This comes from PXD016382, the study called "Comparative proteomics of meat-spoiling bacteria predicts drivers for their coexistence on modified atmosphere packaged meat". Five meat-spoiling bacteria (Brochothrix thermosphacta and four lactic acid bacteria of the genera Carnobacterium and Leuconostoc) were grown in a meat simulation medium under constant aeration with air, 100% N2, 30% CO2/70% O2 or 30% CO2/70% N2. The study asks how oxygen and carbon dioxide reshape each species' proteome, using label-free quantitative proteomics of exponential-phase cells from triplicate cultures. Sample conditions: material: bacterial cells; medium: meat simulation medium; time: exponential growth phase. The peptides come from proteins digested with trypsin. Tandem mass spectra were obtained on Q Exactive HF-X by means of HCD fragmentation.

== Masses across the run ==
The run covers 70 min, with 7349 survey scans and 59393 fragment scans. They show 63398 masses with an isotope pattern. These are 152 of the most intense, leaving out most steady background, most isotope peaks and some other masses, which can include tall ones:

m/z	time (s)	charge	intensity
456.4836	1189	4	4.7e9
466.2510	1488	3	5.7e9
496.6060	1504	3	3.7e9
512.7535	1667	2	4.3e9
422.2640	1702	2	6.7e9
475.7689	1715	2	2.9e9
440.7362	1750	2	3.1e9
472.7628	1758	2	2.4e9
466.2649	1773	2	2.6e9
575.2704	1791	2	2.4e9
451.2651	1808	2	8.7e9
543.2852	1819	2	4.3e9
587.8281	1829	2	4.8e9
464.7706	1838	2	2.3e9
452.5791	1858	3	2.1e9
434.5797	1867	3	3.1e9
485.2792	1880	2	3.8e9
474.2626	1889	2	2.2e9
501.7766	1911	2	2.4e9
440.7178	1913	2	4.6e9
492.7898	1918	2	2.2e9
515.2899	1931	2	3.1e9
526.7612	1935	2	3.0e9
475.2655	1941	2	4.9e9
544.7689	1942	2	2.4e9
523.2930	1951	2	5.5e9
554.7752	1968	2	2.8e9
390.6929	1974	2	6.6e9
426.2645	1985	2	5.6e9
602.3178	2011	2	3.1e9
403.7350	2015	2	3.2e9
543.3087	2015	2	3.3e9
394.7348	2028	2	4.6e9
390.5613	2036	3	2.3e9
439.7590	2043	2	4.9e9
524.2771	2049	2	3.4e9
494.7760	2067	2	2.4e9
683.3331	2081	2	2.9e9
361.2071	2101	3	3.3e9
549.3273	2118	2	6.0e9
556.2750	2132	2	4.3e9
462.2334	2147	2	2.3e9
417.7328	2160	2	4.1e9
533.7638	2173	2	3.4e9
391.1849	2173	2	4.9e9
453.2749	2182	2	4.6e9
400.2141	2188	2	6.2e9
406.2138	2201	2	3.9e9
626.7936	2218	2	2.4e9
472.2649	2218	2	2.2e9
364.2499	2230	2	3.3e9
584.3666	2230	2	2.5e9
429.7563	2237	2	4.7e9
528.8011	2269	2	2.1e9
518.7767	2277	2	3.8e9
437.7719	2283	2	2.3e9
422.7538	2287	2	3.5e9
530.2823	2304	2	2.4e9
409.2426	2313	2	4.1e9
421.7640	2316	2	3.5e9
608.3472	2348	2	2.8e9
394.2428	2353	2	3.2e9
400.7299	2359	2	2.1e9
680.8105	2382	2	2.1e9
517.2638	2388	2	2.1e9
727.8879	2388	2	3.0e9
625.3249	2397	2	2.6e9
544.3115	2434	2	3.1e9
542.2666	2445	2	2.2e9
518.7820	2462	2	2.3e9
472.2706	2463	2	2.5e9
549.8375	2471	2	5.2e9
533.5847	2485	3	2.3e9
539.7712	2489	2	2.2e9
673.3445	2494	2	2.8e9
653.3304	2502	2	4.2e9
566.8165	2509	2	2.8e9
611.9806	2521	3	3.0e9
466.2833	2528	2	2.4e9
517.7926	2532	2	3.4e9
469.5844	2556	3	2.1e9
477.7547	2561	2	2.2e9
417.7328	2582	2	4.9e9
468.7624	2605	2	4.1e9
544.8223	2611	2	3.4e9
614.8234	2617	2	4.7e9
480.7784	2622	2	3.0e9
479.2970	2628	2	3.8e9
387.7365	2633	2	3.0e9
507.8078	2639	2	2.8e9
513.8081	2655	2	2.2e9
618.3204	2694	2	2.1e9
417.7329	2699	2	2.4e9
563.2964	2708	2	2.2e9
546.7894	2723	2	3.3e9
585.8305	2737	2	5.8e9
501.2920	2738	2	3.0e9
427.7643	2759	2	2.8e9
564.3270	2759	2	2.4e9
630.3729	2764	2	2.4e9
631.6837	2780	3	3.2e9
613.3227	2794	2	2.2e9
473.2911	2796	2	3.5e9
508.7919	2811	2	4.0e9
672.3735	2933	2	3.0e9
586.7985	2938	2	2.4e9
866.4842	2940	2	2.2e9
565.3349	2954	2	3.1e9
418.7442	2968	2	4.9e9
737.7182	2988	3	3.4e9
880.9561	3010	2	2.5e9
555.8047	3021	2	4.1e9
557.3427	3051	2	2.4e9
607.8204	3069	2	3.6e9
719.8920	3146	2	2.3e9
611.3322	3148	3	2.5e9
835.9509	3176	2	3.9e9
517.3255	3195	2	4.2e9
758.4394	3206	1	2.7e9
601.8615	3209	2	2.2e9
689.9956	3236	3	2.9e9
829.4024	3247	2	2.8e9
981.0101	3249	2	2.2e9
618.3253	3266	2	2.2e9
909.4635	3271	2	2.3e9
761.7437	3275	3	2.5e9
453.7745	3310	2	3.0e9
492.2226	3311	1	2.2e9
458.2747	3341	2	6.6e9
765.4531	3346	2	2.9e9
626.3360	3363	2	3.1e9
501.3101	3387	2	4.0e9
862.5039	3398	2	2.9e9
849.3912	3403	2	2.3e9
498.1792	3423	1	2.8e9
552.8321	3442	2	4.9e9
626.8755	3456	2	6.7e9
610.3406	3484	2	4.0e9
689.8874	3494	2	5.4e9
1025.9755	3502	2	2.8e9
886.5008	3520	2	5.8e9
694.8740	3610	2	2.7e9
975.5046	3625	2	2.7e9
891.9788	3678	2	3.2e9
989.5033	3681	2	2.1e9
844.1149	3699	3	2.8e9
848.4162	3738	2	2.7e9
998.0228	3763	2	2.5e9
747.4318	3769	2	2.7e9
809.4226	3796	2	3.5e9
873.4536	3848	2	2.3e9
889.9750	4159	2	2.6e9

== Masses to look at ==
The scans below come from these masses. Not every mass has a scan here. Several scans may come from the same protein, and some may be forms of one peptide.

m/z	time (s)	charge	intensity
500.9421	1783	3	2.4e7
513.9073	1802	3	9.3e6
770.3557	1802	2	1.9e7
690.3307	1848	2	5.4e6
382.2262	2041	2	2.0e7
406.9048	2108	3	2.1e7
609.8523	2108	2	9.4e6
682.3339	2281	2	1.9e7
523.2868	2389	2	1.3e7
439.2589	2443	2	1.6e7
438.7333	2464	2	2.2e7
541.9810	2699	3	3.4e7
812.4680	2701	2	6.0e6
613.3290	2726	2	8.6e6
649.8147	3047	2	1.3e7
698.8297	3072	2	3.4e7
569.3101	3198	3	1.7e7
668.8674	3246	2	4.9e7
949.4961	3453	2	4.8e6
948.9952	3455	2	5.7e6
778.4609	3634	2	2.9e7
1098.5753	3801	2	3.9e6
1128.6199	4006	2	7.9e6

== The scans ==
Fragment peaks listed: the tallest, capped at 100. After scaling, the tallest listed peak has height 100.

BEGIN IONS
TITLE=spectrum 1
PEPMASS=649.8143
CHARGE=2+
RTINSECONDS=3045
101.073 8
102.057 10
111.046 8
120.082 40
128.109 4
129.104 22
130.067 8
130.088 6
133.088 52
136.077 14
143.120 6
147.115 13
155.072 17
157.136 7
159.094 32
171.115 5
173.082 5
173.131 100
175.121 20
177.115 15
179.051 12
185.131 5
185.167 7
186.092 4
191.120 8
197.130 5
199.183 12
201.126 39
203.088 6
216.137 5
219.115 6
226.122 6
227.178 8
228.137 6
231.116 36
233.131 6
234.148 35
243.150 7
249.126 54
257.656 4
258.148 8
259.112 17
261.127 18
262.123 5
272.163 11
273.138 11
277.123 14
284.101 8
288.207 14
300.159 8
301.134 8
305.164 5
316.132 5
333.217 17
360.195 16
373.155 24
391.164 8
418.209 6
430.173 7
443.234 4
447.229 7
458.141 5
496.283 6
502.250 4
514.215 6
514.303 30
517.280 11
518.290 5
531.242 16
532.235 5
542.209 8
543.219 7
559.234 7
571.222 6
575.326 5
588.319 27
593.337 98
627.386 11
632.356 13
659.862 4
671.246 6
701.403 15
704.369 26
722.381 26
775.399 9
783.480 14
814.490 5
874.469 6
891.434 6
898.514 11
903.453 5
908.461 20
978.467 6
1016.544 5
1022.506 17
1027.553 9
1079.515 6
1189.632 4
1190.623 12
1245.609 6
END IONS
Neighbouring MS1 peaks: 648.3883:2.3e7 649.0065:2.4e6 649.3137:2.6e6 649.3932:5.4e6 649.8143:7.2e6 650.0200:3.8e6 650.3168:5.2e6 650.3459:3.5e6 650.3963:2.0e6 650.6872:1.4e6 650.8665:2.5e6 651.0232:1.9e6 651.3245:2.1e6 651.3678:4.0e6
Annotation:
* 102.06 = a1
* 120.08 = F immonium
* 129.10 = y1-18
* 130.09 = y1-17
* 136.08 = Y immonium
* 147.12 = y1
* 159.09 = W immonium
* 216.14 = y2-18
* 234.15 = y2
* 249.13 = a2
* 259.11 = b2-18
* 277.12 = b2
* 333.22 = y3
* 360.20 = PYV internal
* 373.16 = b3-18
* 391.16 = b3
* 447.23 = PYVS internal
* 496.28 = y4
* 559.23 = b4-18
* 575.33 = y5-18
* 593.34 = y5
* 704.37 = y6-18
* 722.38 = y6
* 891.43 = y7-17
* 908.46 = y7
* 1022.51 = y8
Peptide candidates:
  EFNWEPYVSK (99%)
Another precursor seems to contribute: TVAMINKYENGVIPELR, 3+, precursor 649.69. Ions: y1 175.12, b2 201.13, b3 272.16, y2 288.21, y4 514.30, y7 783.48, y10 1189.63

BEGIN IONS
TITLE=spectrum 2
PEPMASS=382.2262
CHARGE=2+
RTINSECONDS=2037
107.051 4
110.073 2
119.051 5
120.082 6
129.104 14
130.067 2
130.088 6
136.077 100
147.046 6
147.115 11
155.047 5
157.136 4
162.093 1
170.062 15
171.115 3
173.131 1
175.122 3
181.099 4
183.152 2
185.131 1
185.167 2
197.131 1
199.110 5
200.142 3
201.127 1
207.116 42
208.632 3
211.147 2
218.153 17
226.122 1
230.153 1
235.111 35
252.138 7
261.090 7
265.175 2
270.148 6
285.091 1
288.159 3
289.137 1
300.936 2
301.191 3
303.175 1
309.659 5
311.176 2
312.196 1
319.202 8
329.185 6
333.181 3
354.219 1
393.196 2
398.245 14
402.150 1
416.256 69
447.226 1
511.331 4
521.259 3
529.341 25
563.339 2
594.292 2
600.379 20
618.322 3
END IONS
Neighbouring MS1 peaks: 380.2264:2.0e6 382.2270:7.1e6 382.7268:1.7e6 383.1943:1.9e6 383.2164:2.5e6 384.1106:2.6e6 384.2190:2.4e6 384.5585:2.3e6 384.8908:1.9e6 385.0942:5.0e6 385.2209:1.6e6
Annotation:
* 129.10 = y1-18
* 130.09 = y1-17
* 136.08 = Y immonium
* 147.12 = y1
* 157.14 = AI-28 internal
* 171.12 = PT-28 internal
* 181.10 = PT-18 internal
* 183.15 = IP-28 internal
* 185.13 = AI internal
* 199.11 = PT internal
* 200.14 = y2-18
* 201.13 = y2-17
* 207.12 = a2
* 208.63 = y4^2+
* 211.15 = IP internal
* 218.15 = y2
* 235.11 = b2
* 252.14 = PTA-18 internal
* 265.18 = y5^2+
* 270.15 = PTA internal
* 301.19 = y3-18
* 312.20 = IPT internal
* 319.20 = y3
* 398.25 = y4-18
* 416.26 = y4
* 511.33 = y5-18
* 529.34 = y5
* 600.38 = y6
Peptide candidates:
  YAIPTAK (99%)

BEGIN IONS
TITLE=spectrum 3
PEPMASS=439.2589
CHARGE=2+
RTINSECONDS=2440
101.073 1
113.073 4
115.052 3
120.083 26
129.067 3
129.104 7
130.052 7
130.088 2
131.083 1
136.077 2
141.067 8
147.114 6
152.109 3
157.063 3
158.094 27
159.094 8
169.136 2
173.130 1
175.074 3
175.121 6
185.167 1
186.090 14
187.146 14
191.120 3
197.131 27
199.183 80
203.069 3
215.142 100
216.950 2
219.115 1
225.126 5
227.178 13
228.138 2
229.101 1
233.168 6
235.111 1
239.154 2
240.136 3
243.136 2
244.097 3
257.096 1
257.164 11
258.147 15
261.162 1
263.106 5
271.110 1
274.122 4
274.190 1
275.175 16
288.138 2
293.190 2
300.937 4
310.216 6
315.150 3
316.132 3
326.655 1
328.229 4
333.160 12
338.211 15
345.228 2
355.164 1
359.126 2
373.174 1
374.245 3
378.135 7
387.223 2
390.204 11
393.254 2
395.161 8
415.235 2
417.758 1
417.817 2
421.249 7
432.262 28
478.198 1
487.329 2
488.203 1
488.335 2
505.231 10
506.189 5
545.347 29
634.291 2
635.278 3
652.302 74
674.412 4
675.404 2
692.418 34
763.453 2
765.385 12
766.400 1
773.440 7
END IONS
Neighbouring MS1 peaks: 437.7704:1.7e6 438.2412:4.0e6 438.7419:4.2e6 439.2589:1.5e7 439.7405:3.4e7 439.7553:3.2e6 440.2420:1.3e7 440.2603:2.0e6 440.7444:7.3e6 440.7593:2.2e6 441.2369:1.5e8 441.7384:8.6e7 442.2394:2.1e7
Annotation:
* 120.08 = F immonium
* 158.09 = a2
* 175.12 = y1
* 186.09 = b2
* 240.14 = SAV-18 internal
* 257.16 = y2-17
* 258.15 = SAV internal
* 274.19 = y2
* 315.15 = b3-18
* 316.13 = b3-17
* 333.16 = b3
* 345.23 = y3
* 415.24 = y4-17
* 432.26 = y4
* 545.35 = y5
* 674.41 = y6-18
* 692.42 = y6
* 763.45 = y7
Peptide candidates:
  NAFISAVR (90%)

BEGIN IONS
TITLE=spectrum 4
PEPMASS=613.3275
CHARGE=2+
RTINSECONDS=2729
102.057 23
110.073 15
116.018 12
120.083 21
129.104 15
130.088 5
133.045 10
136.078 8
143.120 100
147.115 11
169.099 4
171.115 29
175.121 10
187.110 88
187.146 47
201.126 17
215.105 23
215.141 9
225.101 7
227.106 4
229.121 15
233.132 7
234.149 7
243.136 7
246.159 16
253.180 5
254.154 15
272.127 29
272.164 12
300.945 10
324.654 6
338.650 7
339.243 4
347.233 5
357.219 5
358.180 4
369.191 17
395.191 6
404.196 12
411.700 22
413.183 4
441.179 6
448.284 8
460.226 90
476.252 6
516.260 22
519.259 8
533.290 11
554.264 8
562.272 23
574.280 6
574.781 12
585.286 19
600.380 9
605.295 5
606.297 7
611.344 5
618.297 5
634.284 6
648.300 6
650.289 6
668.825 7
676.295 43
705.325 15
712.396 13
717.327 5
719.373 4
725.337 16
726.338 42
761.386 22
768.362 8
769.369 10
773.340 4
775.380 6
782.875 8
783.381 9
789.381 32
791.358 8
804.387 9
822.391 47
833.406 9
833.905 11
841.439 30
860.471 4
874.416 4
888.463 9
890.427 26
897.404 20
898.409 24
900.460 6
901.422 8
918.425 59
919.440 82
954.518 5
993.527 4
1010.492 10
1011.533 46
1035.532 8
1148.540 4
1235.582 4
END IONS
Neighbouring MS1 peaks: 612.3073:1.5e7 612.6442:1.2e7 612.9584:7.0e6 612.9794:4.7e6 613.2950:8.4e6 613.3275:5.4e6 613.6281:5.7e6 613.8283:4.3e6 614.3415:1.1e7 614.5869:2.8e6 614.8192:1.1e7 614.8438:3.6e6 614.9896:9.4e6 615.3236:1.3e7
Annotation:
* 102.06 = E immonium
* 129.10 = y1-18
* 130.09 = y1-17
* 136.08 = Y immonium
* 147.12 = y1
* 187.11 = a2
* 215.11 = b2
* 234.15 = y2
* 272.13 = b3
* 347.23 = y3
* 448.28 = y4
* 611.34 = y5
* 712.40 = y6
* 841.44 = y7
* 954.52 = y8
* 993.53 = y9-18
* 1011.53 = y9
Peptide candidates:
  DVGIETYTLSK (99%)
Another precursor seems to contribute: GITINTSHIEYETEAR, 3+, precursor 611.98. Ions: b2 171.12, y1 175.12, y2 246.16, b3 272.16, y4 476.25, y5 605.30, y6 768.36, y7 897.40, y8 1010.49

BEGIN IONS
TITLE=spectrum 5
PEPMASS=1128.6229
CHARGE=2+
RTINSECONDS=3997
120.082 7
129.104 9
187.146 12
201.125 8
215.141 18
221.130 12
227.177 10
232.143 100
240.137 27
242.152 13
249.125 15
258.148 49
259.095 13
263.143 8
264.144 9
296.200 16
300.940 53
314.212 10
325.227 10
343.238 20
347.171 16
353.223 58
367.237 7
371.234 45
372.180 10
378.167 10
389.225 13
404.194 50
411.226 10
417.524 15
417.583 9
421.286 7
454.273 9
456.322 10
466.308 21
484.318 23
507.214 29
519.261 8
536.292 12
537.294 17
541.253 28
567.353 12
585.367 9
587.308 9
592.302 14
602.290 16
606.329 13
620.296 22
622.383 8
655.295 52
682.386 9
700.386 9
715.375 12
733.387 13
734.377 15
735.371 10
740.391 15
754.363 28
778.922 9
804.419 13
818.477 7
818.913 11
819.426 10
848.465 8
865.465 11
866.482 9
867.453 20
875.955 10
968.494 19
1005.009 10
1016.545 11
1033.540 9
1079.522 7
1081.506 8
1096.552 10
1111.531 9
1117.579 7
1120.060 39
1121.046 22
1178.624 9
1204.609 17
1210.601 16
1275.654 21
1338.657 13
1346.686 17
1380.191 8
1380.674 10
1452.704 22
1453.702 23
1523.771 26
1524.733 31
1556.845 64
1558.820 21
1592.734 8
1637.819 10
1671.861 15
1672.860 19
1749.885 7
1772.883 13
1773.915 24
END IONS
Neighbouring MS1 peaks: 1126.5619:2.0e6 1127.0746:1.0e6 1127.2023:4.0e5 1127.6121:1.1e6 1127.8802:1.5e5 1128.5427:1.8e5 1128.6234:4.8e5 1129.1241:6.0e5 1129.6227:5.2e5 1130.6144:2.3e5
Annotation:
* 129.10 = a2
* 240.14 = b3-18
* 258.15 = b3
* 296.20 = VTI-18 internal
* 314.21 = VTI internal
* 343.24 = a4
* 353.22 = b4-18
* 371.23 = b4
* 411.23 = y3
* 456.32 = a5
* 466.31 = b5-18
* 484.32 = b5
* 567.35 = b6-18
* 585.37 = b6
* 682.39 = b7-18
* 700.39 = b7
* 740.39 = y6
* 778.92 = y14^2+
* 1016.55 = y8
* 1117.58 = y9
* 1204.61 = y10
* 1275.65 = y11
* 1346.69 = y12
* 1556.85 = y14
* 1671.86 = y15
* 1672.86 = y15 iso1
* 1772.88 = y16
Peptide candidates:
  GVTILTDPIAASTYLTDLYTK (99%)

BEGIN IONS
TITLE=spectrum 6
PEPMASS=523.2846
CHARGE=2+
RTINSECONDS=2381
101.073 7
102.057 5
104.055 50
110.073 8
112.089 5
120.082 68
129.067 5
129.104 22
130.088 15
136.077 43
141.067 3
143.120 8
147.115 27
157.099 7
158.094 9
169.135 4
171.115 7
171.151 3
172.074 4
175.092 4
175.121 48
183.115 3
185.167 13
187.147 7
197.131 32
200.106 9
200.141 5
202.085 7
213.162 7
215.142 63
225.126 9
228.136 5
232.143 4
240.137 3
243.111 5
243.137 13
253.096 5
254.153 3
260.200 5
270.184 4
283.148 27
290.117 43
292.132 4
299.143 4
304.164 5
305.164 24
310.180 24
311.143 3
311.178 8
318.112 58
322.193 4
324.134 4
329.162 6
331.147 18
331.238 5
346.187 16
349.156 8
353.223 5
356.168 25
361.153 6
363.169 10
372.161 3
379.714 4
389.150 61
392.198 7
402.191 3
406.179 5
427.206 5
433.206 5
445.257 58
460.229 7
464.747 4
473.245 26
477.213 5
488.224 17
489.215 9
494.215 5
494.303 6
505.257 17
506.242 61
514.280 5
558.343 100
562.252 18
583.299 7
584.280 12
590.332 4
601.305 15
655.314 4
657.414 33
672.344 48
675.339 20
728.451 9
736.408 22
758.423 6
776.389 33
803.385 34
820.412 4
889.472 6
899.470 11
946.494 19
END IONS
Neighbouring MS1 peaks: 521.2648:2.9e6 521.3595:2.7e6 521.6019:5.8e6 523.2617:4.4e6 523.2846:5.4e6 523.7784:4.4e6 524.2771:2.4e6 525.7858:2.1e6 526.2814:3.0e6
Annotation:
* 102.06 = E immonium
* 112.09 = R-17 immonium
* 129.10 = a2
* 157.10 = b2
* 158.09 = y1-17
* 175.12 = y1
* 270.18 = b3
* 304.16 = y2
* 353.22 = b4-18
* 433.21 = y3
* 464.75 = y8-18^2+
* 514.28 = precursor-18^2+
* 562.25 = y4
* 675.34 = y5
* 776.39 = y6
* 889.47 = y7
* 946.49 = y8
Peptide candidates:
  VGLTIEEER (90%)
Another precursor seems to contribute: ELMAQYYK, 2+, precursor 523.26. Ions: y1 147.12, b2 243.14, y2 310.18, y3 473.25, y4 601.31, y5 672.34, y6 803.39

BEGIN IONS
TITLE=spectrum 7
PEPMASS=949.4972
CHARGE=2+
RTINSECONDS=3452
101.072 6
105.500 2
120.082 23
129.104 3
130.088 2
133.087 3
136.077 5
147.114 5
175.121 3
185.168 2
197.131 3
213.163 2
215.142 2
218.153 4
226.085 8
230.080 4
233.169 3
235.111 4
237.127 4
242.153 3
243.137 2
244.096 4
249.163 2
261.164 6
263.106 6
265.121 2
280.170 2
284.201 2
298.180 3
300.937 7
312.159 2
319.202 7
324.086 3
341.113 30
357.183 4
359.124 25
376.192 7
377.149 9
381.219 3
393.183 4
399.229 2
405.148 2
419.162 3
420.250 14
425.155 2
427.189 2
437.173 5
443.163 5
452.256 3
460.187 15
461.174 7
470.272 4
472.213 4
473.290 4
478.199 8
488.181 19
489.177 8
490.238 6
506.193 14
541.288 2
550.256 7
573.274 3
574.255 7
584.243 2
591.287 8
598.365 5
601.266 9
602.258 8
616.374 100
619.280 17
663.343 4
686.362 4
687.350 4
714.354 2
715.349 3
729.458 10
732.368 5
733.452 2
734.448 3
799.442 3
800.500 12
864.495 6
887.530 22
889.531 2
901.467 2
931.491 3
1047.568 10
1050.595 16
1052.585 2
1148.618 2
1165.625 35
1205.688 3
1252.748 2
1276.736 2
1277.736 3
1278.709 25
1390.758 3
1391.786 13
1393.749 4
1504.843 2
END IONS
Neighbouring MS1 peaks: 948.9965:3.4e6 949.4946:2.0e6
Annotation:
* 120.08 = F immonium
* 129.10 = y1-18
* 130.09 = y1-17
* 136.08 = Y immonium
* 147.11 = y1
* 197.13 = PV internal
* 218.15 = y2
* 226.09 = b2-18
* 230.08 = ND internal
* 233.17 = FL-28 internal
* 235.11 = DF-28 internal
* 244.10 = b2
* 261.16 = FL internal
* 263.11 = DF internal
* 280.17 = PVT-18 internal
* 298.18 = PVT internal
* 319.20 = y3
* 341.11 = b3-18
* 359.12 = b3
* 376.19 = DFL internal
* 377.15 = NDF internal
* 399.23 = PVTT internal
* 420.25 = y4
* 437.17 = DYSA internal
* 478.20 = a4
* 488.18 = b4-18
* 490.24 = NDFL internal
* 506.19 = b4
* 591.29 = a5
* 598.37 = y6-18
* 601.27 = b5-18
* 602.26 = b5-17
* 616.37 = y6
* 619.28 = b5
* 714.35 = b6-18
* 729.46 = y7
* 732.37 = b6
* 800.50 = y8
* 887.53 = y9
* 1050.60 = y10
* 1165.63 = y11
* 1278.71 = y12
* 1391.79 = y13
Peptide candidates:
  ENDFLIDYSAIPVTTAK picked at isotope +1 (99%)

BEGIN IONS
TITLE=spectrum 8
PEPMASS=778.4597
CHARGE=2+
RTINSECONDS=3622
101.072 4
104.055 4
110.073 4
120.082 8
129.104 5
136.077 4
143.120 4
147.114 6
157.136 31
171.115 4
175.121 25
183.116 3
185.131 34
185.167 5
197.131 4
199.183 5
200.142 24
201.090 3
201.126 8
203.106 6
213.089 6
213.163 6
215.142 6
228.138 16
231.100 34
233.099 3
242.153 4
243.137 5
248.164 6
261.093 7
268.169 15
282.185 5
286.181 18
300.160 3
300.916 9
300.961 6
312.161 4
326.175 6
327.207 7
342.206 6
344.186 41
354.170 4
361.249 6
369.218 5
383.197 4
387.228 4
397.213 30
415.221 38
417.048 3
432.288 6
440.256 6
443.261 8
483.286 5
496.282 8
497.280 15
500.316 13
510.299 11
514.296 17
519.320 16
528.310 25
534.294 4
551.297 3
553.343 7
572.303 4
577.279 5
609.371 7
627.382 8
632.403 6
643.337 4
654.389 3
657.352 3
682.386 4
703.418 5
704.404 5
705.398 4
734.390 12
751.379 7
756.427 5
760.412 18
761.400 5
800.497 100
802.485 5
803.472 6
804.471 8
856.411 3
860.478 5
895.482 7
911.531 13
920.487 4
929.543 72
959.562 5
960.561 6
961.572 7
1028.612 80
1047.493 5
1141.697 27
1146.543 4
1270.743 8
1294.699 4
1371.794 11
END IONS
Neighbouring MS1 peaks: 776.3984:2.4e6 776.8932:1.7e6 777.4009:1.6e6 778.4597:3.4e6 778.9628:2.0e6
Annotation:
* 129.10 = y1-18
* 147.11 = y1
* 157.14 = a2
* 183.12 = IS-18 internal
* 185.13 = b2
* 185.17 = LV-28 internal
* 197.13 = IT-18 internal
* 201.13 = IS internal
* 203.11 = TE-28 internal
* 213.09 = TE-18 internal
* 213.16 = LV internal
* 215.14 = IT internal
* 231.10 = TE internal
* 243.14 = EL internal
* 248.16 = y2
* 268.17 = b3-18
* 282.19 = PAI internal
* 286.18 = b3
* 326.18 = VEP internal
* 342.21 = ELV internal
* 344.19 = ITE internal
* 361.25 = y3
* 369.22 = PAIS internal
* 387.23 = a4
* 397.21 = b4-18
* 415.22 = b4
* 432.29 = y4
* 440.26 = PAISA internal
* 500.32 = a5
* 510.30 = b5-18
* 519.32 = y5
* 528.31 = b5
* 553.34 = PAISAL internal
* 609.37 = b6-18
* 627.38 = b6
* 632.40 = y6
* 756.43 = b7
* 800.50 = y8
* 911.53 = y9-18
* 929.54 = y9
* 1028.61 = y10
* 1141.70 = y11
* 1270.74 = y12
* 1371.79 = y13
Peptide candidates:
  AITELVEPAISALTK (99%)

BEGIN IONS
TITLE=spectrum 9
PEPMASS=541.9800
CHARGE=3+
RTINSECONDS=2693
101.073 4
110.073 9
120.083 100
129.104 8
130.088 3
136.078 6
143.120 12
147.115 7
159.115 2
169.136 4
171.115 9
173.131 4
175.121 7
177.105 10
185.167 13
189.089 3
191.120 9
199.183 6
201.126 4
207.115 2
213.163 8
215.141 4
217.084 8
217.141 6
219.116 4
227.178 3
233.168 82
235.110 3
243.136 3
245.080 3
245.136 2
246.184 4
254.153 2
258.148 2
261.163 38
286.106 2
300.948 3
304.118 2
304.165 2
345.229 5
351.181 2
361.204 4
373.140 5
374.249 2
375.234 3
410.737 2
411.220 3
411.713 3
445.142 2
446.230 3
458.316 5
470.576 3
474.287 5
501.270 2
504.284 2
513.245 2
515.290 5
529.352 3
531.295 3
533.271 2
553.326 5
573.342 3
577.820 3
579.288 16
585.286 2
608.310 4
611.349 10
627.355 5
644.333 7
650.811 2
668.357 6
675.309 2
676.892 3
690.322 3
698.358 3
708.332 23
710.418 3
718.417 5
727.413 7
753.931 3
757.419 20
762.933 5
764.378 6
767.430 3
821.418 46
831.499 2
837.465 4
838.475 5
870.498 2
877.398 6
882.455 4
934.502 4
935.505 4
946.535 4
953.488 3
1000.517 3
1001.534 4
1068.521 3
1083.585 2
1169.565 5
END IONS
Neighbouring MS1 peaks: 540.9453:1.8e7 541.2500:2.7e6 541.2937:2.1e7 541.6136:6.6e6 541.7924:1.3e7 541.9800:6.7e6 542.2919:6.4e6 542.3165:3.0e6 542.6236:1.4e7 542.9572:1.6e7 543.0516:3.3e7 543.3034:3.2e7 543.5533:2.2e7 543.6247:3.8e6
Annotation:
* 101.07 = Q immonium
* 110.07 = H immonium
* 129.10 = y1-18
* 130.09 = y1-17
* 143.12 = a2
* 147.12 = y1
* 171.12 = b2
* 254.15 = b3-18
* 258.15 = y2-17
* 577.82 = y11^2+
* 627.36 = y12^2+
* 676.89 = y13^2+
* 718.42 = y7
* 727.41 = y14^2+
* 753.93 = y15-18^2+
* 762.93 = y15^2+
* 831.50 = y8
* 946.54 = y9
* 1083.59 = y10
Peptide candidates:
  VATVVAHDISATLAQK (90%)

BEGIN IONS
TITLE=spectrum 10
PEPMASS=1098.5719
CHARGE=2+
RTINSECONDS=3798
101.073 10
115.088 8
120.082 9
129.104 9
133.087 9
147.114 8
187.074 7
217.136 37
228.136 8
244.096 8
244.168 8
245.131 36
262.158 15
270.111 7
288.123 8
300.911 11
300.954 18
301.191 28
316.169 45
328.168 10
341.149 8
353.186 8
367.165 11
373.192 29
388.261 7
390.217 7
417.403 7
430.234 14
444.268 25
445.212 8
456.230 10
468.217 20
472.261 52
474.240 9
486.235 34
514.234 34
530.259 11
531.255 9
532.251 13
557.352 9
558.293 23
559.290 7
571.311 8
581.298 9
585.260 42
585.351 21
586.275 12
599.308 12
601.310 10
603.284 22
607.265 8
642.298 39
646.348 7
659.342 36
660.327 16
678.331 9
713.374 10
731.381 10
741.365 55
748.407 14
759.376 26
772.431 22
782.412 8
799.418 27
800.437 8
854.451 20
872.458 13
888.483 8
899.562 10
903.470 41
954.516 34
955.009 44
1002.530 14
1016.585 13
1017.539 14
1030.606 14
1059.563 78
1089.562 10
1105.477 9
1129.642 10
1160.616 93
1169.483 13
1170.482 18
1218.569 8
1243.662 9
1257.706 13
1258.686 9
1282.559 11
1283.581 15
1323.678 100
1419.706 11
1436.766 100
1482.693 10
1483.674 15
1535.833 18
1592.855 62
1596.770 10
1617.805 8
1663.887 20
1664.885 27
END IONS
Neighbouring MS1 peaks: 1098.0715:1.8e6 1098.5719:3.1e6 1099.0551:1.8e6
Annotation:
* 101.07 = Q immonium
* 120.08 = F immonium
* 129.10 = y1-18
* 147.11 = y1
* 187.07 = b2
* 217.14 = PF-28 internal
* 228.14 = AGV internal
* 244.17 = y2
* 245.13 = PF internal
* 270.11 = b3-18
* 288.12 = b3
* 301.19 = y3
* 316.17 = PFA internal
* 367.17 = b4-18
* 373.19 = PFAG internal
* 430.23 = y4
* 472.26 = PFAGV internal
* 514.23 = b5-18
* 532.25 = b5
* 558.29 = y5
* 585.35 = PFAGVL internal
* 603.28 = b6
* 642.30 = b7-18
* 659.34 = y6
* 731.38 = a8
* 741.37 = b8-18
* 759.38 = b8
* 772.43 = y7
* 854.45 = b9-18
* 872.46 = b9
* 903.47 = y8
* 954.52 = y18^2+
* 1059.56 = y10
* 1089.56 = precursor-17^2+
* 1160.62 = y11
* 1323.68 = y12
* 1436.77 = y13
* 1535.83 = y14
* 1592.86 = y15
* 1663.89 = y16
* 1664.89 = y16 iso1
Peptide candidates:
  EGTPFAGVLYTGVMLTQEGPK picked at isotope +1 (99%)

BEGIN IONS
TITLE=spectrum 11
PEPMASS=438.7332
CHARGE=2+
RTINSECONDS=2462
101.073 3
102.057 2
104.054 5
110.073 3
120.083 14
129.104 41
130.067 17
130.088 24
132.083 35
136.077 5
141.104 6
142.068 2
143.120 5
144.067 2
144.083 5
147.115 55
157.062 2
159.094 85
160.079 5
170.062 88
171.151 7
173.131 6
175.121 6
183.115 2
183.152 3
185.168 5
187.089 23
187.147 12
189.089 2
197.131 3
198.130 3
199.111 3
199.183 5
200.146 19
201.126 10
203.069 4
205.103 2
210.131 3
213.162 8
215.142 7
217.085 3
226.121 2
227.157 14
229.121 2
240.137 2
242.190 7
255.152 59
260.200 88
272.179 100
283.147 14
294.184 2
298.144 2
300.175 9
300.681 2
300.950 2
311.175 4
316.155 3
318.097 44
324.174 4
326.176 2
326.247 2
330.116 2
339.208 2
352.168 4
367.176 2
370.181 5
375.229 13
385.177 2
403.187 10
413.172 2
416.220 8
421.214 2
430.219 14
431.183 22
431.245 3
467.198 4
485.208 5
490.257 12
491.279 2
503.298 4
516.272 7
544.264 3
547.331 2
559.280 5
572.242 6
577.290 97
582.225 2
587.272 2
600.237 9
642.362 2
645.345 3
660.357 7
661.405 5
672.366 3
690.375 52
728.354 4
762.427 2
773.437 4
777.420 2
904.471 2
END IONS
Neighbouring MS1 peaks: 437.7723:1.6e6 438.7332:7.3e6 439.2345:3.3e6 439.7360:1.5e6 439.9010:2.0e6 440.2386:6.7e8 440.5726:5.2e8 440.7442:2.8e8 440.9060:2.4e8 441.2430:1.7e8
Annotation:
* 129.10 = y1-18
* 130.09 = y1-17
* 147.12 = y1
* 159.09 = W immonium
* 173.13 = IS-28 internal
* 183.12 = IS-18 internal
* 201.13 = IS internal
* 203.07 = SD internal
* 229.12 = DI internal
* 242.19 = y2-18
* 260.20 = y2
* 272.18 = a2
* 298.14 = ISD-18 internal
* 300.18 = b2
* 316.16 = ISD internal
* 318.10 = SDD internal
* 375.23 = y3
* 430.22 = precursor-17^2+
* 431.18 = ISDD internal
* 490.26 = y4
* 559.28 = y5-18
* 577.29 = y5
* 672.37 = y6-18
* 690.38 = y6
Peptide candidates:
  WISDDIK (99%)

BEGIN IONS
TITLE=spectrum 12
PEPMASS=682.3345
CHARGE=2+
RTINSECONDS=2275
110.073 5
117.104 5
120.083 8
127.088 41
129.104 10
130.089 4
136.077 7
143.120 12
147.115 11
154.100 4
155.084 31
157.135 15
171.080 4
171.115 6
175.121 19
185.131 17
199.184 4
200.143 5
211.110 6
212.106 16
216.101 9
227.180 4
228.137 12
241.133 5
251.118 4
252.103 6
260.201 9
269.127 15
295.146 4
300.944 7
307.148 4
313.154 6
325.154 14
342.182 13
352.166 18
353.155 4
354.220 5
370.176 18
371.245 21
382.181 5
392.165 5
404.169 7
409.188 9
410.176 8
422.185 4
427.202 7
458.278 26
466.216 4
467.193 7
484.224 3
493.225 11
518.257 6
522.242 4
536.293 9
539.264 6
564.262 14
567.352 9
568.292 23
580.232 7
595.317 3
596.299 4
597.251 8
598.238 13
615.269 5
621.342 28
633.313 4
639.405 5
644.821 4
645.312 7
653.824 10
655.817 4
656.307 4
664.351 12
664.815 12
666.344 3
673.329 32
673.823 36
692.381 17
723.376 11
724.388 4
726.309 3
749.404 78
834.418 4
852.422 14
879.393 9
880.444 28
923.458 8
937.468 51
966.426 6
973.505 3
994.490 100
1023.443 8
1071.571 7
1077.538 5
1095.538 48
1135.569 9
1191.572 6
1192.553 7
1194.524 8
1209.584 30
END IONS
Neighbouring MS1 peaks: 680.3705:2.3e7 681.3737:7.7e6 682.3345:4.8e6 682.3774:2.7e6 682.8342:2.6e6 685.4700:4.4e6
Annotation:
* 127.09 = a2
* 136.08 = Y immonium
* 155.08 = b2
* 175.12 = y1
* 212.11 = PN internal
* 216.10 = NT internal
* 241.13 = a3
* 251.12 = b3-18
* 252.10 = b3-17
* 269.13 = b3
* 295.15 = PNT-18 internal
* 313.15 = PNT internal
* 342.18 = a4
* 352.17 = b4-18
* 354.22 = y3-17
* 370.18 = b4
* 371.25 = y3
* 409.19 = b5-18
* 410.18 = b5-17
* 427.20 = b5
* 458.28 = y4
* 467.19 = b6-17
* 484.22 = b6
* 539.26 = y11-18^2+
* 597.25 = b7-18
* 598.24 = b7-17
* 615.27 = b7
* 621.34 = y5
* 644.82 = y13-18^2+
* 645.31 = y13-17^2+
* 653.82 = y13^2+
* 673.33 = precursor-18^2+
* 673.82 = precursor-17^2+
* 692.38 = y6
* 749.40 = y7
* 880.44 = y8
* 937.47 = y9
* 994.49 = y10
* 1095.54 = y11
* 1191.57 = y12-18
* 1192.55 = y12-17
* 1209.58 = y12
Peptide candidates:
  GPNTGGMGAYSPVR (99%)

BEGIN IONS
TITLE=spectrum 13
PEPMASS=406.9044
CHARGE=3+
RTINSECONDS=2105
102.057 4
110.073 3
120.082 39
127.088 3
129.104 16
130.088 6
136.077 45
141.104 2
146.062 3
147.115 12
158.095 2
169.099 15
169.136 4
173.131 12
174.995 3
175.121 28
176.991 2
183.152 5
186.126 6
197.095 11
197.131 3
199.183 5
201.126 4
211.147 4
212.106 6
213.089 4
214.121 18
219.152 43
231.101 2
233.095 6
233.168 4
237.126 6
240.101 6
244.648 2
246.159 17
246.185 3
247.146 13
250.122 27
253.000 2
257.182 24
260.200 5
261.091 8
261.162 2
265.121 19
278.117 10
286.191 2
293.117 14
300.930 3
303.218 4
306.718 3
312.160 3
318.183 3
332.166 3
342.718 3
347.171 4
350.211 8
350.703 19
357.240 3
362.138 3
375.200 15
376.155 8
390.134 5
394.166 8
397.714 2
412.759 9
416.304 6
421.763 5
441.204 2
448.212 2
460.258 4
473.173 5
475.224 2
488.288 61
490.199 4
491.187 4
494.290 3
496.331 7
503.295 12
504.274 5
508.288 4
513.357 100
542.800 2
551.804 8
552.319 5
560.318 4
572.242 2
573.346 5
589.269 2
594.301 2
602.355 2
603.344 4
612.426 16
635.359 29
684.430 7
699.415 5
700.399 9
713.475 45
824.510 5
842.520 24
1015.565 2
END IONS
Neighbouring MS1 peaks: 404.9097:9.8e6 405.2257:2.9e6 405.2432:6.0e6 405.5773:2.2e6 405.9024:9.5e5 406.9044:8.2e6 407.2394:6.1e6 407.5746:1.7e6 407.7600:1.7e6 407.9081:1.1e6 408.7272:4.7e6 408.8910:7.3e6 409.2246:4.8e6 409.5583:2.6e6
Annotation:
* 102.06 = E immonium
* 136.08 = Y immonium
* 158.10 = y1-17
* 175.12 = y1
* 186.13 = a2
* 197.10 = b2-17
* 214.12 = b2
* 257.18 = y4^2+
* 286.19 = y2-17
* 303.22 = y2
* 306.72 = y5^2+
* 357.24 = y6^2+
* 376.16 = YET-18 internal
* 394.17 = YET internal
* 412.76 = y7-18^2+
* 416.30 = y3
* 421.76 = y7^2+
* 494.29 = y8-18^2+
* 496.33 = y4-17
* 503.30 = y8^2+
* 513.36 = y4
* 551.80 = y9-17^2+
* 560.32 = y9^2+
* 589.27 = b5-18
* 612.43 = y5
* 713.48 = y6
* 824.51 = y7-18
* 842.52 = y7
Peptide candidates:
  VNYETVPLKR (99%)

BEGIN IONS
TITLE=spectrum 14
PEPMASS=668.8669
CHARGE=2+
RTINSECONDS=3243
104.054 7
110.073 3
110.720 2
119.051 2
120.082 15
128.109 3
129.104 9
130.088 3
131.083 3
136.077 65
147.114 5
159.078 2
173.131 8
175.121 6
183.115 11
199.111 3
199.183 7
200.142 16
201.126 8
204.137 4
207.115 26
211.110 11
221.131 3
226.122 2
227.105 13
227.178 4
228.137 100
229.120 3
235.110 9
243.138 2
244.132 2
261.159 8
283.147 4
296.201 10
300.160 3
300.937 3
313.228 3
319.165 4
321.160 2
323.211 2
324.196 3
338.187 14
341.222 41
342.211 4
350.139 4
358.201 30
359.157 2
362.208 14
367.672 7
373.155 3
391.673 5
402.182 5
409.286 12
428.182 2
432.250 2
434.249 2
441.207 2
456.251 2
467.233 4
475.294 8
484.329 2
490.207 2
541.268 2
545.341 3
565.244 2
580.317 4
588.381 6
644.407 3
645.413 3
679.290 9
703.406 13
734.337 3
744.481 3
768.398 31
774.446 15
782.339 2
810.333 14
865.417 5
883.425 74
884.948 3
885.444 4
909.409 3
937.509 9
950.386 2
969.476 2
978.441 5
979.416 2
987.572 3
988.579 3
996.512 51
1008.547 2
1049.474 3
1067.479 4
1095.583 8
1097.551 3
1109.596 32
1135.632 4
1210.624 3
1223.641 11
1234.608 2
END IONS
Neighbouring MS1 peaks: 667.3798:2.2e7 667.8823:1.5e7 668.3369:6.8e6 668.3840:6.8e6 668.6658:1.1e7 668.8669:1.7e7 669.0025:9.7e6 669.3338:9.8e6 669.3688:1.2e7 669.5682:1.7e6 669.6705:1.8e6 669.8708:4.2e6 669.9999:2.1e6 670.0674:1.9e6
Annotation:
* 136.08 = Y immonium
* 173.13 = SL-28 internal
* 175.12 = y1
* 183.12 = SL-18 internal
* 199.18 = LL-28 internal
* 200.14 = a2
* 201.13 = SL internal
* 211.11 = b2-17
* 227.18 = LL internal
* 228.14 = b2
* 229.12 = LD internal
* 243.14 = LE internal
* 313.23 = a3
* 321.16 = y2-17
* 323.21 = b3-18
* 324.20 = b3-17
* 338.19 = y2
* 341.22 = b3
* 456.25 = NLLD internal
* 467.23 = y3
* 580.32 = y4
* 768.40 = y6
* 865.42 = y7-18
* 883.43 = y7
* 996.51 = y8
* 1109.60 = y9
* 1223.64 = y10
Peptide candidates:
  INLLDTSLEYR (99%)
Another precursor seems to contribute: YTHYNMVSAYADLLTNK, 3+, precursor 668.66. Ions: y1 147.11, y2 261.16, y3 362.21, b3 402.18, y4 475.29, b4 565.24, y5 588.38, b5 679.29, y6 703.41, y7 774.45, b6 810.33, b7 909.41, y8 937.51, y9 1008.55, b9 1067.48, y10 1095.58

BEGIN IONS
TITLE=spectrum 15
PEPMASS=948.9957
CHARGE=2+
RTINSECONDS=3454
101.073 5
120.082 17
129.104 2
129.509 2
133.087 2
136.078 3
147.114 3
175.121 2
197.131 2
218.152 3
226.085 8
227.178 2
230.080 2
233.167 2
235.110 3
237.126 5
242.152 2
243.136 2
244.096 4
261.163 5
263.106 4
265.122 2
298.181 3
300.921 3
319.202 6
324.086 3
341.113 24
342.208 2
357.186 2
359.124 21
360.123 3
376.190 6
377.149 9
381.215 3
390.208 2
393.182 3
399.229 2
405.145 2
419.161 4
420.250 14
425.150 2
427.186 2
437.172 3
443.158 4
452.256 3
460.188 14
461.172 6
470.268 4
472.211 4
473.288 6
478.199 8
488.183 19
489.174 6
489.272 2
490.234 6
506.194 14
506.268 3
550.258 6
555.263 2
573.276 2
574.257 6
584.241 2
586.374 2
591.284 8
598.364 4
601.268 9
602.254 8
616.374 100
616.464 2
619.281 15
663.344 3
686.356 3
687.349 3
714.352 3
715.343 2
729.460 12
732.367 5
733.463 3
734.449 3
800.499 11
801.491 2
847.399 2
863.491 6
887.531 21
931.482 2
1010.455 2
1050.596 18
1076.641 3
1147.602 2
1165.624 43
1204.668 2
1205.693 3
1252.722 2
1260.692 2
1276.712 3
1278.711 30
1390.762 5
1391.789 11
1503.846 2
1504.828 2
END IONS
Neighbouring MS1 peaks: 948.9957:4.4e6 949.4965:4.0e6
Annotation:
* 120.08 = F immonium
* 129.10 = y1-18
* 136.08 = Y immonium
* 147.11 = y1
* 197.13 = PV internal
* 218.15 = y2
* 226.09 = b2-18
* 227.18 = LI internal
* 230.08 = ND internal
* 233.17 = FL-28 internal
* 235.11 = DF-28 internal
* 244.10 = b2
* 261.16 = FL internal
* 263.11 = DF internal
* 298.18 = PVT internal
* 319.20 = y3
* 341.11 = b3-18
* 342.21 = LID internal
* 359.12 = b3
* 376.19 = DFL internal
* 377.15 = NDF internal
* 399.23 = PVTT internal
* 420.25 = y4
* 437.17 = DYSA internal
* 470.27 = PVTTA internal
* 478.20 = a4
* 488.18 = b4-18
* 490.23 = NDFL internal
* 506.19 = b4
* 591.28 = a5
* 598.36 = y6-18
* 601.27 = b5-18
* 602.25 = b5-17
* 616.37 = y6
* 619.28 = b5
* 714.35 = b6-18
* 715.34 = b6-17
* 729.46 = y7
* 732.37 = b6
* 800.50 = y8
* 847.40 = b7
* 887.53 = y9
* 1010.46 = b8
* 1050.60 = y10
* 1165.62 = y11
* 1260.69 = y12-18
* 1278.71 = y12
* 1391.79 = y13
Peptide candidates:
  ENDFLIDYSAIPVTTAK (99%)
Another precursor seems to contribute: TYQLNAEQTIFIGGLAR, 2+, precursor 948.02. Ions: y1 175.12, b2 265.12, b3 393.18, y5 473.29, b4 506.27, y6 586.37

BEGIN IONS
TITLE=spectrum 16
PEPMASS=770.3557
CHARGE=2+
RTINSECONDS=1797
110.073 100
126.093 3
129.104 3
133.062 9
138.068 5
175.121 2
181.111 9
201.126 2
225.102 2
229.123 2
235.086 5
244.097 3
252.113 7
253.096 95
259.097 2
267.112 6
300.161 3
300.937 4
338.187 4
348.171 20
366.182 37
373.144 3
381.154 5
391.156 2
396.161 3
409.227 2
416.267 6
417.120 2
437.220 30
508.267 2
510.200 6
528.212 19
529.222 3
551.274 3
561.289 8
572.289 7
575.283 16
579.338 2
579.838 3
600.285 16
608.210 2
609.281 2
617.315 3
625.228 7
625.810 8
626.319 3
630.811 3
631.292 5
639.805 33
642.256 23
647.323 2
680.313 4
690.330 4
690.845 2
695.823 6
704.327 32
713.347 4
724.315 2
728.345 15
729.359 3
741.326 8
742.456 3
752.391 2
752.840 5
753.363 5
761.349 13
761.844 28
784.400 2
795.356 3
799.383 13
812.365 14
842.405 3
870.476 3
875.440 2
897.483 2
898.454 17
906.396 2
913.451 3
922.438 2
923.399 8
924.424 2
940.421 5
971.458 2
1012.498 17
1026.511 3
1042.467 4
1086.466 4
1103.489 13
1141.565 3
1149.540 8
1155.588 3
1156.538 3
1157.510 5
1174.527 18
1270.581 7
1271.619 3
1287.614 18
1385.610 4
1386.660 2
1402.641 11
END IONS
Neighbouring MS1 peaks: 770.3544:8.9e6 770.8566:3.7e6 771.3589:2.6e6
Annotation:
* 110.07 = H immonium
* 133.06 = y1
* 201.13 = DI-28 internal
* 225.10 = a2
* 229.12 = DI internal
* 235.09 = b2-18
* 244.10 = y2-18
* 252.11 = NH internal
* 253.10 = b2
* 259.10 = EE internal
* 267.11 = HE internal
* 300.16 = DIA internal
* 338.19 = a3
* 348.17 = b3-18
* 366.18 = b3
* 373.14 = y3-18
* 381.15 = NHE internal
* 391.16 = y3
* 409.23 = a4
* 437.22 = b4
* 510.20 = y4-18
* 528.21 = y4
* 572.29 = a5
* 575.28 = b10^2+
* 600.29 = b5
* 625.23 = y5-17
* 631.29 = b11-17^2+
* 639.81 = b11^2+
* 642.26 = y5
* 704.33 = b12^2+
* 728.35 = b6
* 741.33 = y6
* 761.35 = precursor-18^2+
* 761.84 = precursor-17^2+
* 799.38 = b7
* 812.37 = y7
* 898.45 = b8
* 923.40 = y8-17
* 940.42 = y8
* 1012.50 = b9
* 1086.47 = y9-17
* 1103.49 = y9
* 1157.51 = y10-17
* 1174.53 = y10
* 1270.58 = y11-17
* 1287.61 = y11
* 1385.61 = y12-17
* 1402.64 = y12
Peptide candidates:
  HDIAYQAVNHEEN (99%)

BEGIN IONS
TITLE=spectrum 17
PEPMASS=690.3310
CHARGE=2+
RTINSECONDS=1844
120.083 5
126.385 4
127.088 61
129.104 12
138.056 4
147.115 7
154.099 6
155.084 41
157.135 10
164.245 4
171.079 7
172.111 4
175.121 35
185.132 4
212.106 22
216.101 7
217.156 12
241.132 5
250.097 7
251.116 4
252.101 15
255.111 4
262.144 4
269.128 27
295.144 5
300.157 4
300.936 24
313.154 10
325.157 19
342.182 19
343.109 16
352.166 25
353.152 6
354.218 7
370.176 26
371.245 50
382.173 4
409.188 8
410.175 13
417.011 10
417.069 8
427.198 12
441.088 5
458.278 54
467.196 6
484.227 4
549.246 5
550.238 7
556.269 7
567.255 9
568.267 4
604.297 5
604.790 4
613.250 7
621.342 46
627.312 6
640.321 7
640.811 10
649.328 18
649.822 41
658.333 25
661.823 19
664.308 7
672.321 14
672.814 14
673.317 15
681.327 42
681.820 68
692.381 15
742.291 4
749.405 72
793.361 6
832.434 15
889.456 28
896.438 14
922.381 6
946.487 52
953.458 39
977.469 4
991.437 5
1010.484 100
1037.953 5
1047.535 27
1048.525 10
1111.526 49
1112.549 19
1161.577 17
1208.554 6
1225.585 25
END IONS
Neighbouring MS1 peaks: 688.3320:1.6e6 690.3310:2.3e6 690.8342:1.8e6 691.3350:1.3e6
Against scan 12, the neutral mass is about 15.99 Da heavier. Shared peaks include that scan's b5, b6, y1, y3, y4, y5, y6 and y7. Moved by the same mass: scan 12's y8 to 896.44, y9 to 953.46, y10 to 1010.48, y11 to 1111.53, y12 to 1225.59.
Annotation:
* 127.09 = a2
* 155.08 = b2
* 175.12 = y1
* 212.11 = PN internal
* 216.10 = NT internal
* 241.13 = a3
* 251.12 = b3-18
* 252.10 = b3-17
* 269.13 = b3
* 295.14 = PNT-18 internal
* 313.15 = PNT internal
* 342.18 = a4
* 352.17 = b4-18
* 353.15 = b4-17
* 354.22 = y3-17
* 370.18 = b4
* 371.25 = y3
* 409.19 = b5-18
* 410.18 = b5-17
* 427.20 = b5
* 458.28 = y4
* 467.20 = b6-17
* 484.23 = b6
* 556.27 = y11^2+
* 567.26 = b7-64
* 613.25 = b7-18
* 621.34 = y5
* 658.33 = precursor-64^2+
* 661.82 = y13^2+
* 681.33 = precursor-18^2+
* 681.82 = precursor-17^2+
* 692.38 = y6
* 742.29 = b9-17
* 749.41 = y7
* 896.44 = y8
* 922.38 = b10
* 946.49 = y10-64
* 953.46 = y9
* 1010.48 = y10
* 1047.54 = y11-64
* 1111.53 = y11
* 1161.58 = y12-64
* 1208.55 = y12-17
* 1225.59 = y12
Peptide candidates:
  GPNTGGM(+15.99)GAYSPVR (99%)

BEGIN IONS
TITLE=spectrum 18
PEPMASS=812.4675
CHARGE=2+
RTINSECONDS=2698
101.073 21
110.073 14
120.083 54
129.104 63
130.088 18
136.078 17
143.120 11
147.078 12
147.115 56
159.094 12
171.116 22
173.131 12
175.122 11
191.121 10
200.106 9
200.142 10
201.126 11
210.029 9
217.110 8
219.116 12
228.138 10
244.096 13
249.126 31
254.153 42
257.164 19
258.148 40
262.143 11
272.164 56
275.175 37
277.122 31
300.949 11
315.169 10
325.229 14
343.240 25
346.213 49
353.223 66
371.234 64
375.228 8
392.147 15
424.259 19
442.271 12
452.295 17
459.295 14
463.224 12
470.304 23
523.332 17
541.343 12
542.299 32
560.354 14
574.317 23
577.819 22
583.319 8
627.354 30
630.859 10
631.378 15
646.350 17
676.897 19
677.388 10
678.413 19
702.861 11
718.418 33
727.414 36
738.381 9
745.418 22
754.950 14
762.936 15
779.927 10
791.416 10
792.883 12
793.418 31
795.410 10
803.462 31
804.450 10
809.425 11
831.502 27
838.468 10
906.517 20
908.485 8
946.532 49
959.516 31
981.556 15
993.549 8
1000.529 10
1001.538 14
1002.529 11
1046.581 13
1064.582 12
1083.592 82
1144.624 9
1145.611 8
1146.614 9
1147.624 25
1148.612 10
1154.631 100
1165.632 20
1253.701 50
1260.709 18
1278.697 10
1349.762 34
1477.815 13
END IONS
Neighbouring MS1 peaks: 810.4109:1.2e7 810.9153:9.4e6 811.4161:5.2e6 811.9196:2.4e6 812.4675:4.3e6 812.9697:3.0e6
Same neutral mass as scan 9, in a different charge state and at about the same time. The peaks in common include that scan's y7, y8, y9, y10, y11^2+, y12^2+, y14^2+ and y15^2+.
Annotation:
* 101.07 = Q immonium
* 110.07 = H immonium
* 129.10 = y1-18
* 130.09 = y1-17
* 143.12 = a2
* 147.12 = y1
* 171.12 = b2
* 173.13 = TV-28 internal
* 200.11 = AQ internal
* 201.13 = TV internal
* 254.15 = b3-18
* 257.16 = y2-18
* 258.15 = y2-17
* 272.16 = b3
* 275.18 = y2
* 343.24 = a4
* 346.21 = y3
* 353.22 = b4-18
* 371.23 = b4
* 442.27 = y4-17
* 452.30 = b5-18
* 459.30 = y4
* 470.30 = b5
* 523.33 = b6-18
* 541.34 = b6
* 542.30 = y10^2+
* 560.35 = y5
* 574.32 = b12-18^2+
* 577.82 = y11^2+
* 583.32 = b12^2+
* 627.35 = y12^2+
* 630.86 = b13-18^2+
* 631.38 = y6
* 718.42 = y7
* 727.41 = y14^2+
* 762.94 = y15^2+
* 803.46 = precursor-18^2+
* 831.50 = y8
* 906.52 = b9
* 946.53 = y9
* 993.55 = b10
* 1046.58 = b11-18
* 1064.58 = b11
* 1083.59 = y10
* 1147.62 = b12-18
* 1154.63 = y11
* 1165.63 = b12
* 1253.70 = y12
* 1260.71 = b13-18
* 1349.76 = b14
* 1477.82 = b15
Peptide candidates:
  VATVVAHDISATLAQK (99%)

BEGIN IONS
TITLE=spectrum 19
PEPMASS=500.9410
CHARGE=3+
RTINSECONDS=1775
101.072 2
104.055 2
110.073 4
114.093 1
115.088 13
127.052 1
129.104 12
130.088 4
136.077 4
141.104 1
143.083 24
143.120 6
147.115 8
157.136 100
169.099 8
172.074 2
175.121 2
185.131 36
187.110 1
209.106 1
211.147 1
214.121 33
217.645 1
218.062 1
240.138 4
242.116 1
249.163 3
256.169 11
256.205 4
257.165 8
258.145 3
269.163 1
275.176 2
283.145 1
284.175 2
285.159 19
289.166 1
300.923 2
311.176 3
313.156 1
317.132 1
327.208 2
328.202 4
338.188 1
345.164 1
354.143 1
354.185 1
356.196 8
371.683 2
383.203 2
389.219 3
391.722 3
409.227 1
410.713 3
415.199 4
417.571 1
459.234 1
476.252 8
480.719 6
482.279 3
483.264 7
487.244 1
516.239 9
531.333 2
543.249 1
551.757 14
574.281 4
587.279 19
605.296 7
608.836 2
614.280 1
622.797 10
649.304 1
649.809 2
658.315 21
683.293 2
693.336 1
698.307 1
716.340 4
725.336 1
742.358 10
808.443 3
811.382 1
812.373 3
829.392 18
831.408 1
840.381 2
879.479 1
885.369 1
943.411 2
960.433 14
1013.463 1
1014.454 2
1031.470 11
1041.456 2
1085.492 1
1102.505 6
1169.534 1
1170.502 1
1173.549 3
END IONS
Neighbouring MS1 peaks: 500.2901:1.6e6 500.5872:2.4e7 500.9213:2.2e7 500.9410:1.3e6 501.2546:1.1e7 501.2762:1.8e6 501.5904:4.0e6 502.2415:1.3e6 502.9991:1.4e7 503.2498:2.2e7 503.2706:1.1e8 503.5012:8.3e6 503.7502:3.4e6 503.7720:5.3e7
Annotation:
* 101.07 = Q immonium
* 110.07 = H immonium
* 129.10 = y1-18
* 130.09 = y1-17
* 147.12 = y1
* 172.07 = b2
* 257.17 = a3
* 284.18 = y2
* 285.16 = b3
* 338.19 = b7-18^2+
* 356.20 = y6^2+
* 608.84 = y11^2+
* 808.44 = y7
* 879.48 = y8
Peptide candidates:
  NGIVTHAPLAQDHK (90%)
Another precursor seems to contribute: AIAAAAAMSHESNQK, 3+, precursor 500.59. Ions: b2 185.13, b3 256.17, y2 275.18, b4 327.21, y3 389.22, y4 476.25, y5 605.30, y6 742.36, y7 829.39, y8 960.43, y9 1031.47, y10 1102.51, y11 1173.55

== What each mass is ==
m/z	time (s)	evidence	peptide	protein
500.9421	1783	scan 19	NGIVTHAPLAQDHK	purD
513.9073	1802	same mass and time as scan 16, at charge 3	HDIAYQAVNHEEN	purD
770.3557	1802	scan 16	HDIAYQAVNHEEN	purD
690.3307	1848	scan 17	GPNTGGM(+15.99)GAYSPVR	purD
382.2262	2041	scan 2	YAIPTAK	purD
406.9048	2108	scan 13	VNYETVPLKR	Glutamine-dependent 2-keto-4-methylthiobutyrate transaminase (A0ABM9V4S5)
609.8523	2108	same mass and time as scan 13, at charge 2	VNYETVPLKR	Glutamine-dependent 2-keto-4-methylthiobutyrate transaminase (A0ABM9V4S5)
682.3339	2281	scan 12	GPNTGGMGAYSPVR	purD
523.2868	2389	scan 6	VGLTIEEER	Glutamine-dependent 2-keto-4-methylthiobutyrate transaminase (A0ABM9V4S5)
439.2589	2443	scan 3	NAFISAVR	Glutamine-dependent 2-keto-4-methylthiobutyrate transaminase (A0ABM9V4S5)
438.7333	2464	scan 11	WISDDIK	purD
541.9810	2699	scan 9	VATVVAHDISATLAQK	purD
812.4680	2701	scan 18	VATVVAHDISATLAQK	purD
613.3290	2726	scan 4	DVGIETYTLSK	Glutamine-dependent 2-keto-4-methylthiobutyrate transaminase (A0ABM9V4S5)
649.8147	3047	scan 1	EFNWEPYVSK	Glutamine-dependent 2-keto-4-methylthiobutyrate transaminase (A0ABM9V4S5)
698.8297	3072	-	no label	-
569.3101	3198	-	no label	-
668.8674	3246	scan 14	INLLDTSLEYR	purD
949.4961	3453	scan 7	ENDFLIDYSAIPVTTAK picked at isotope +1	Glutamine-dependent 2-keto-4-methylthiobutyrate transaminase (A0ABM9V4S5)
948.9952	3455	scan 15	ENDFLIDYSAIPVTTAK	Glutamine-dependent 2-keto-4-methylthiobutyrate transaminase (A0ABM9V4S5)
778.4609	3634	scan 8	AITELVEPAISALTK	purD
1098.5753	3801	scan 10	EGTPFAGVLYTGVMLTQEGPK picked at isotope +1	purD
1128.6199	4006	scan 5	GVTILTDPIAASTYLTDLYTK	purD

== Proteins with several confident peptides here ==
- Scans 1, 3, 4, 6, 7, 13 and 15: 6 peptides of Glutamine-dependent 2-keto-4-methylthiobutyrate transaminase (C122C_0699, A0ABM9V4S5). These scans cover residues 140-166, 230-240, 307-324 and 370-378 of its 394 residues.
- Scans 2, 5, 8, 9, 10, 11, 12, 14, 16, 17, 18 and 19: 10 peptides of Phosphoribosylamine--glycine ligase (purD, A0A9Q3SZA5). These scans cover residues 115-121, 154-174, 200-213, 221-241, 244-279, 372-387 and 393-416 of its 416 residues.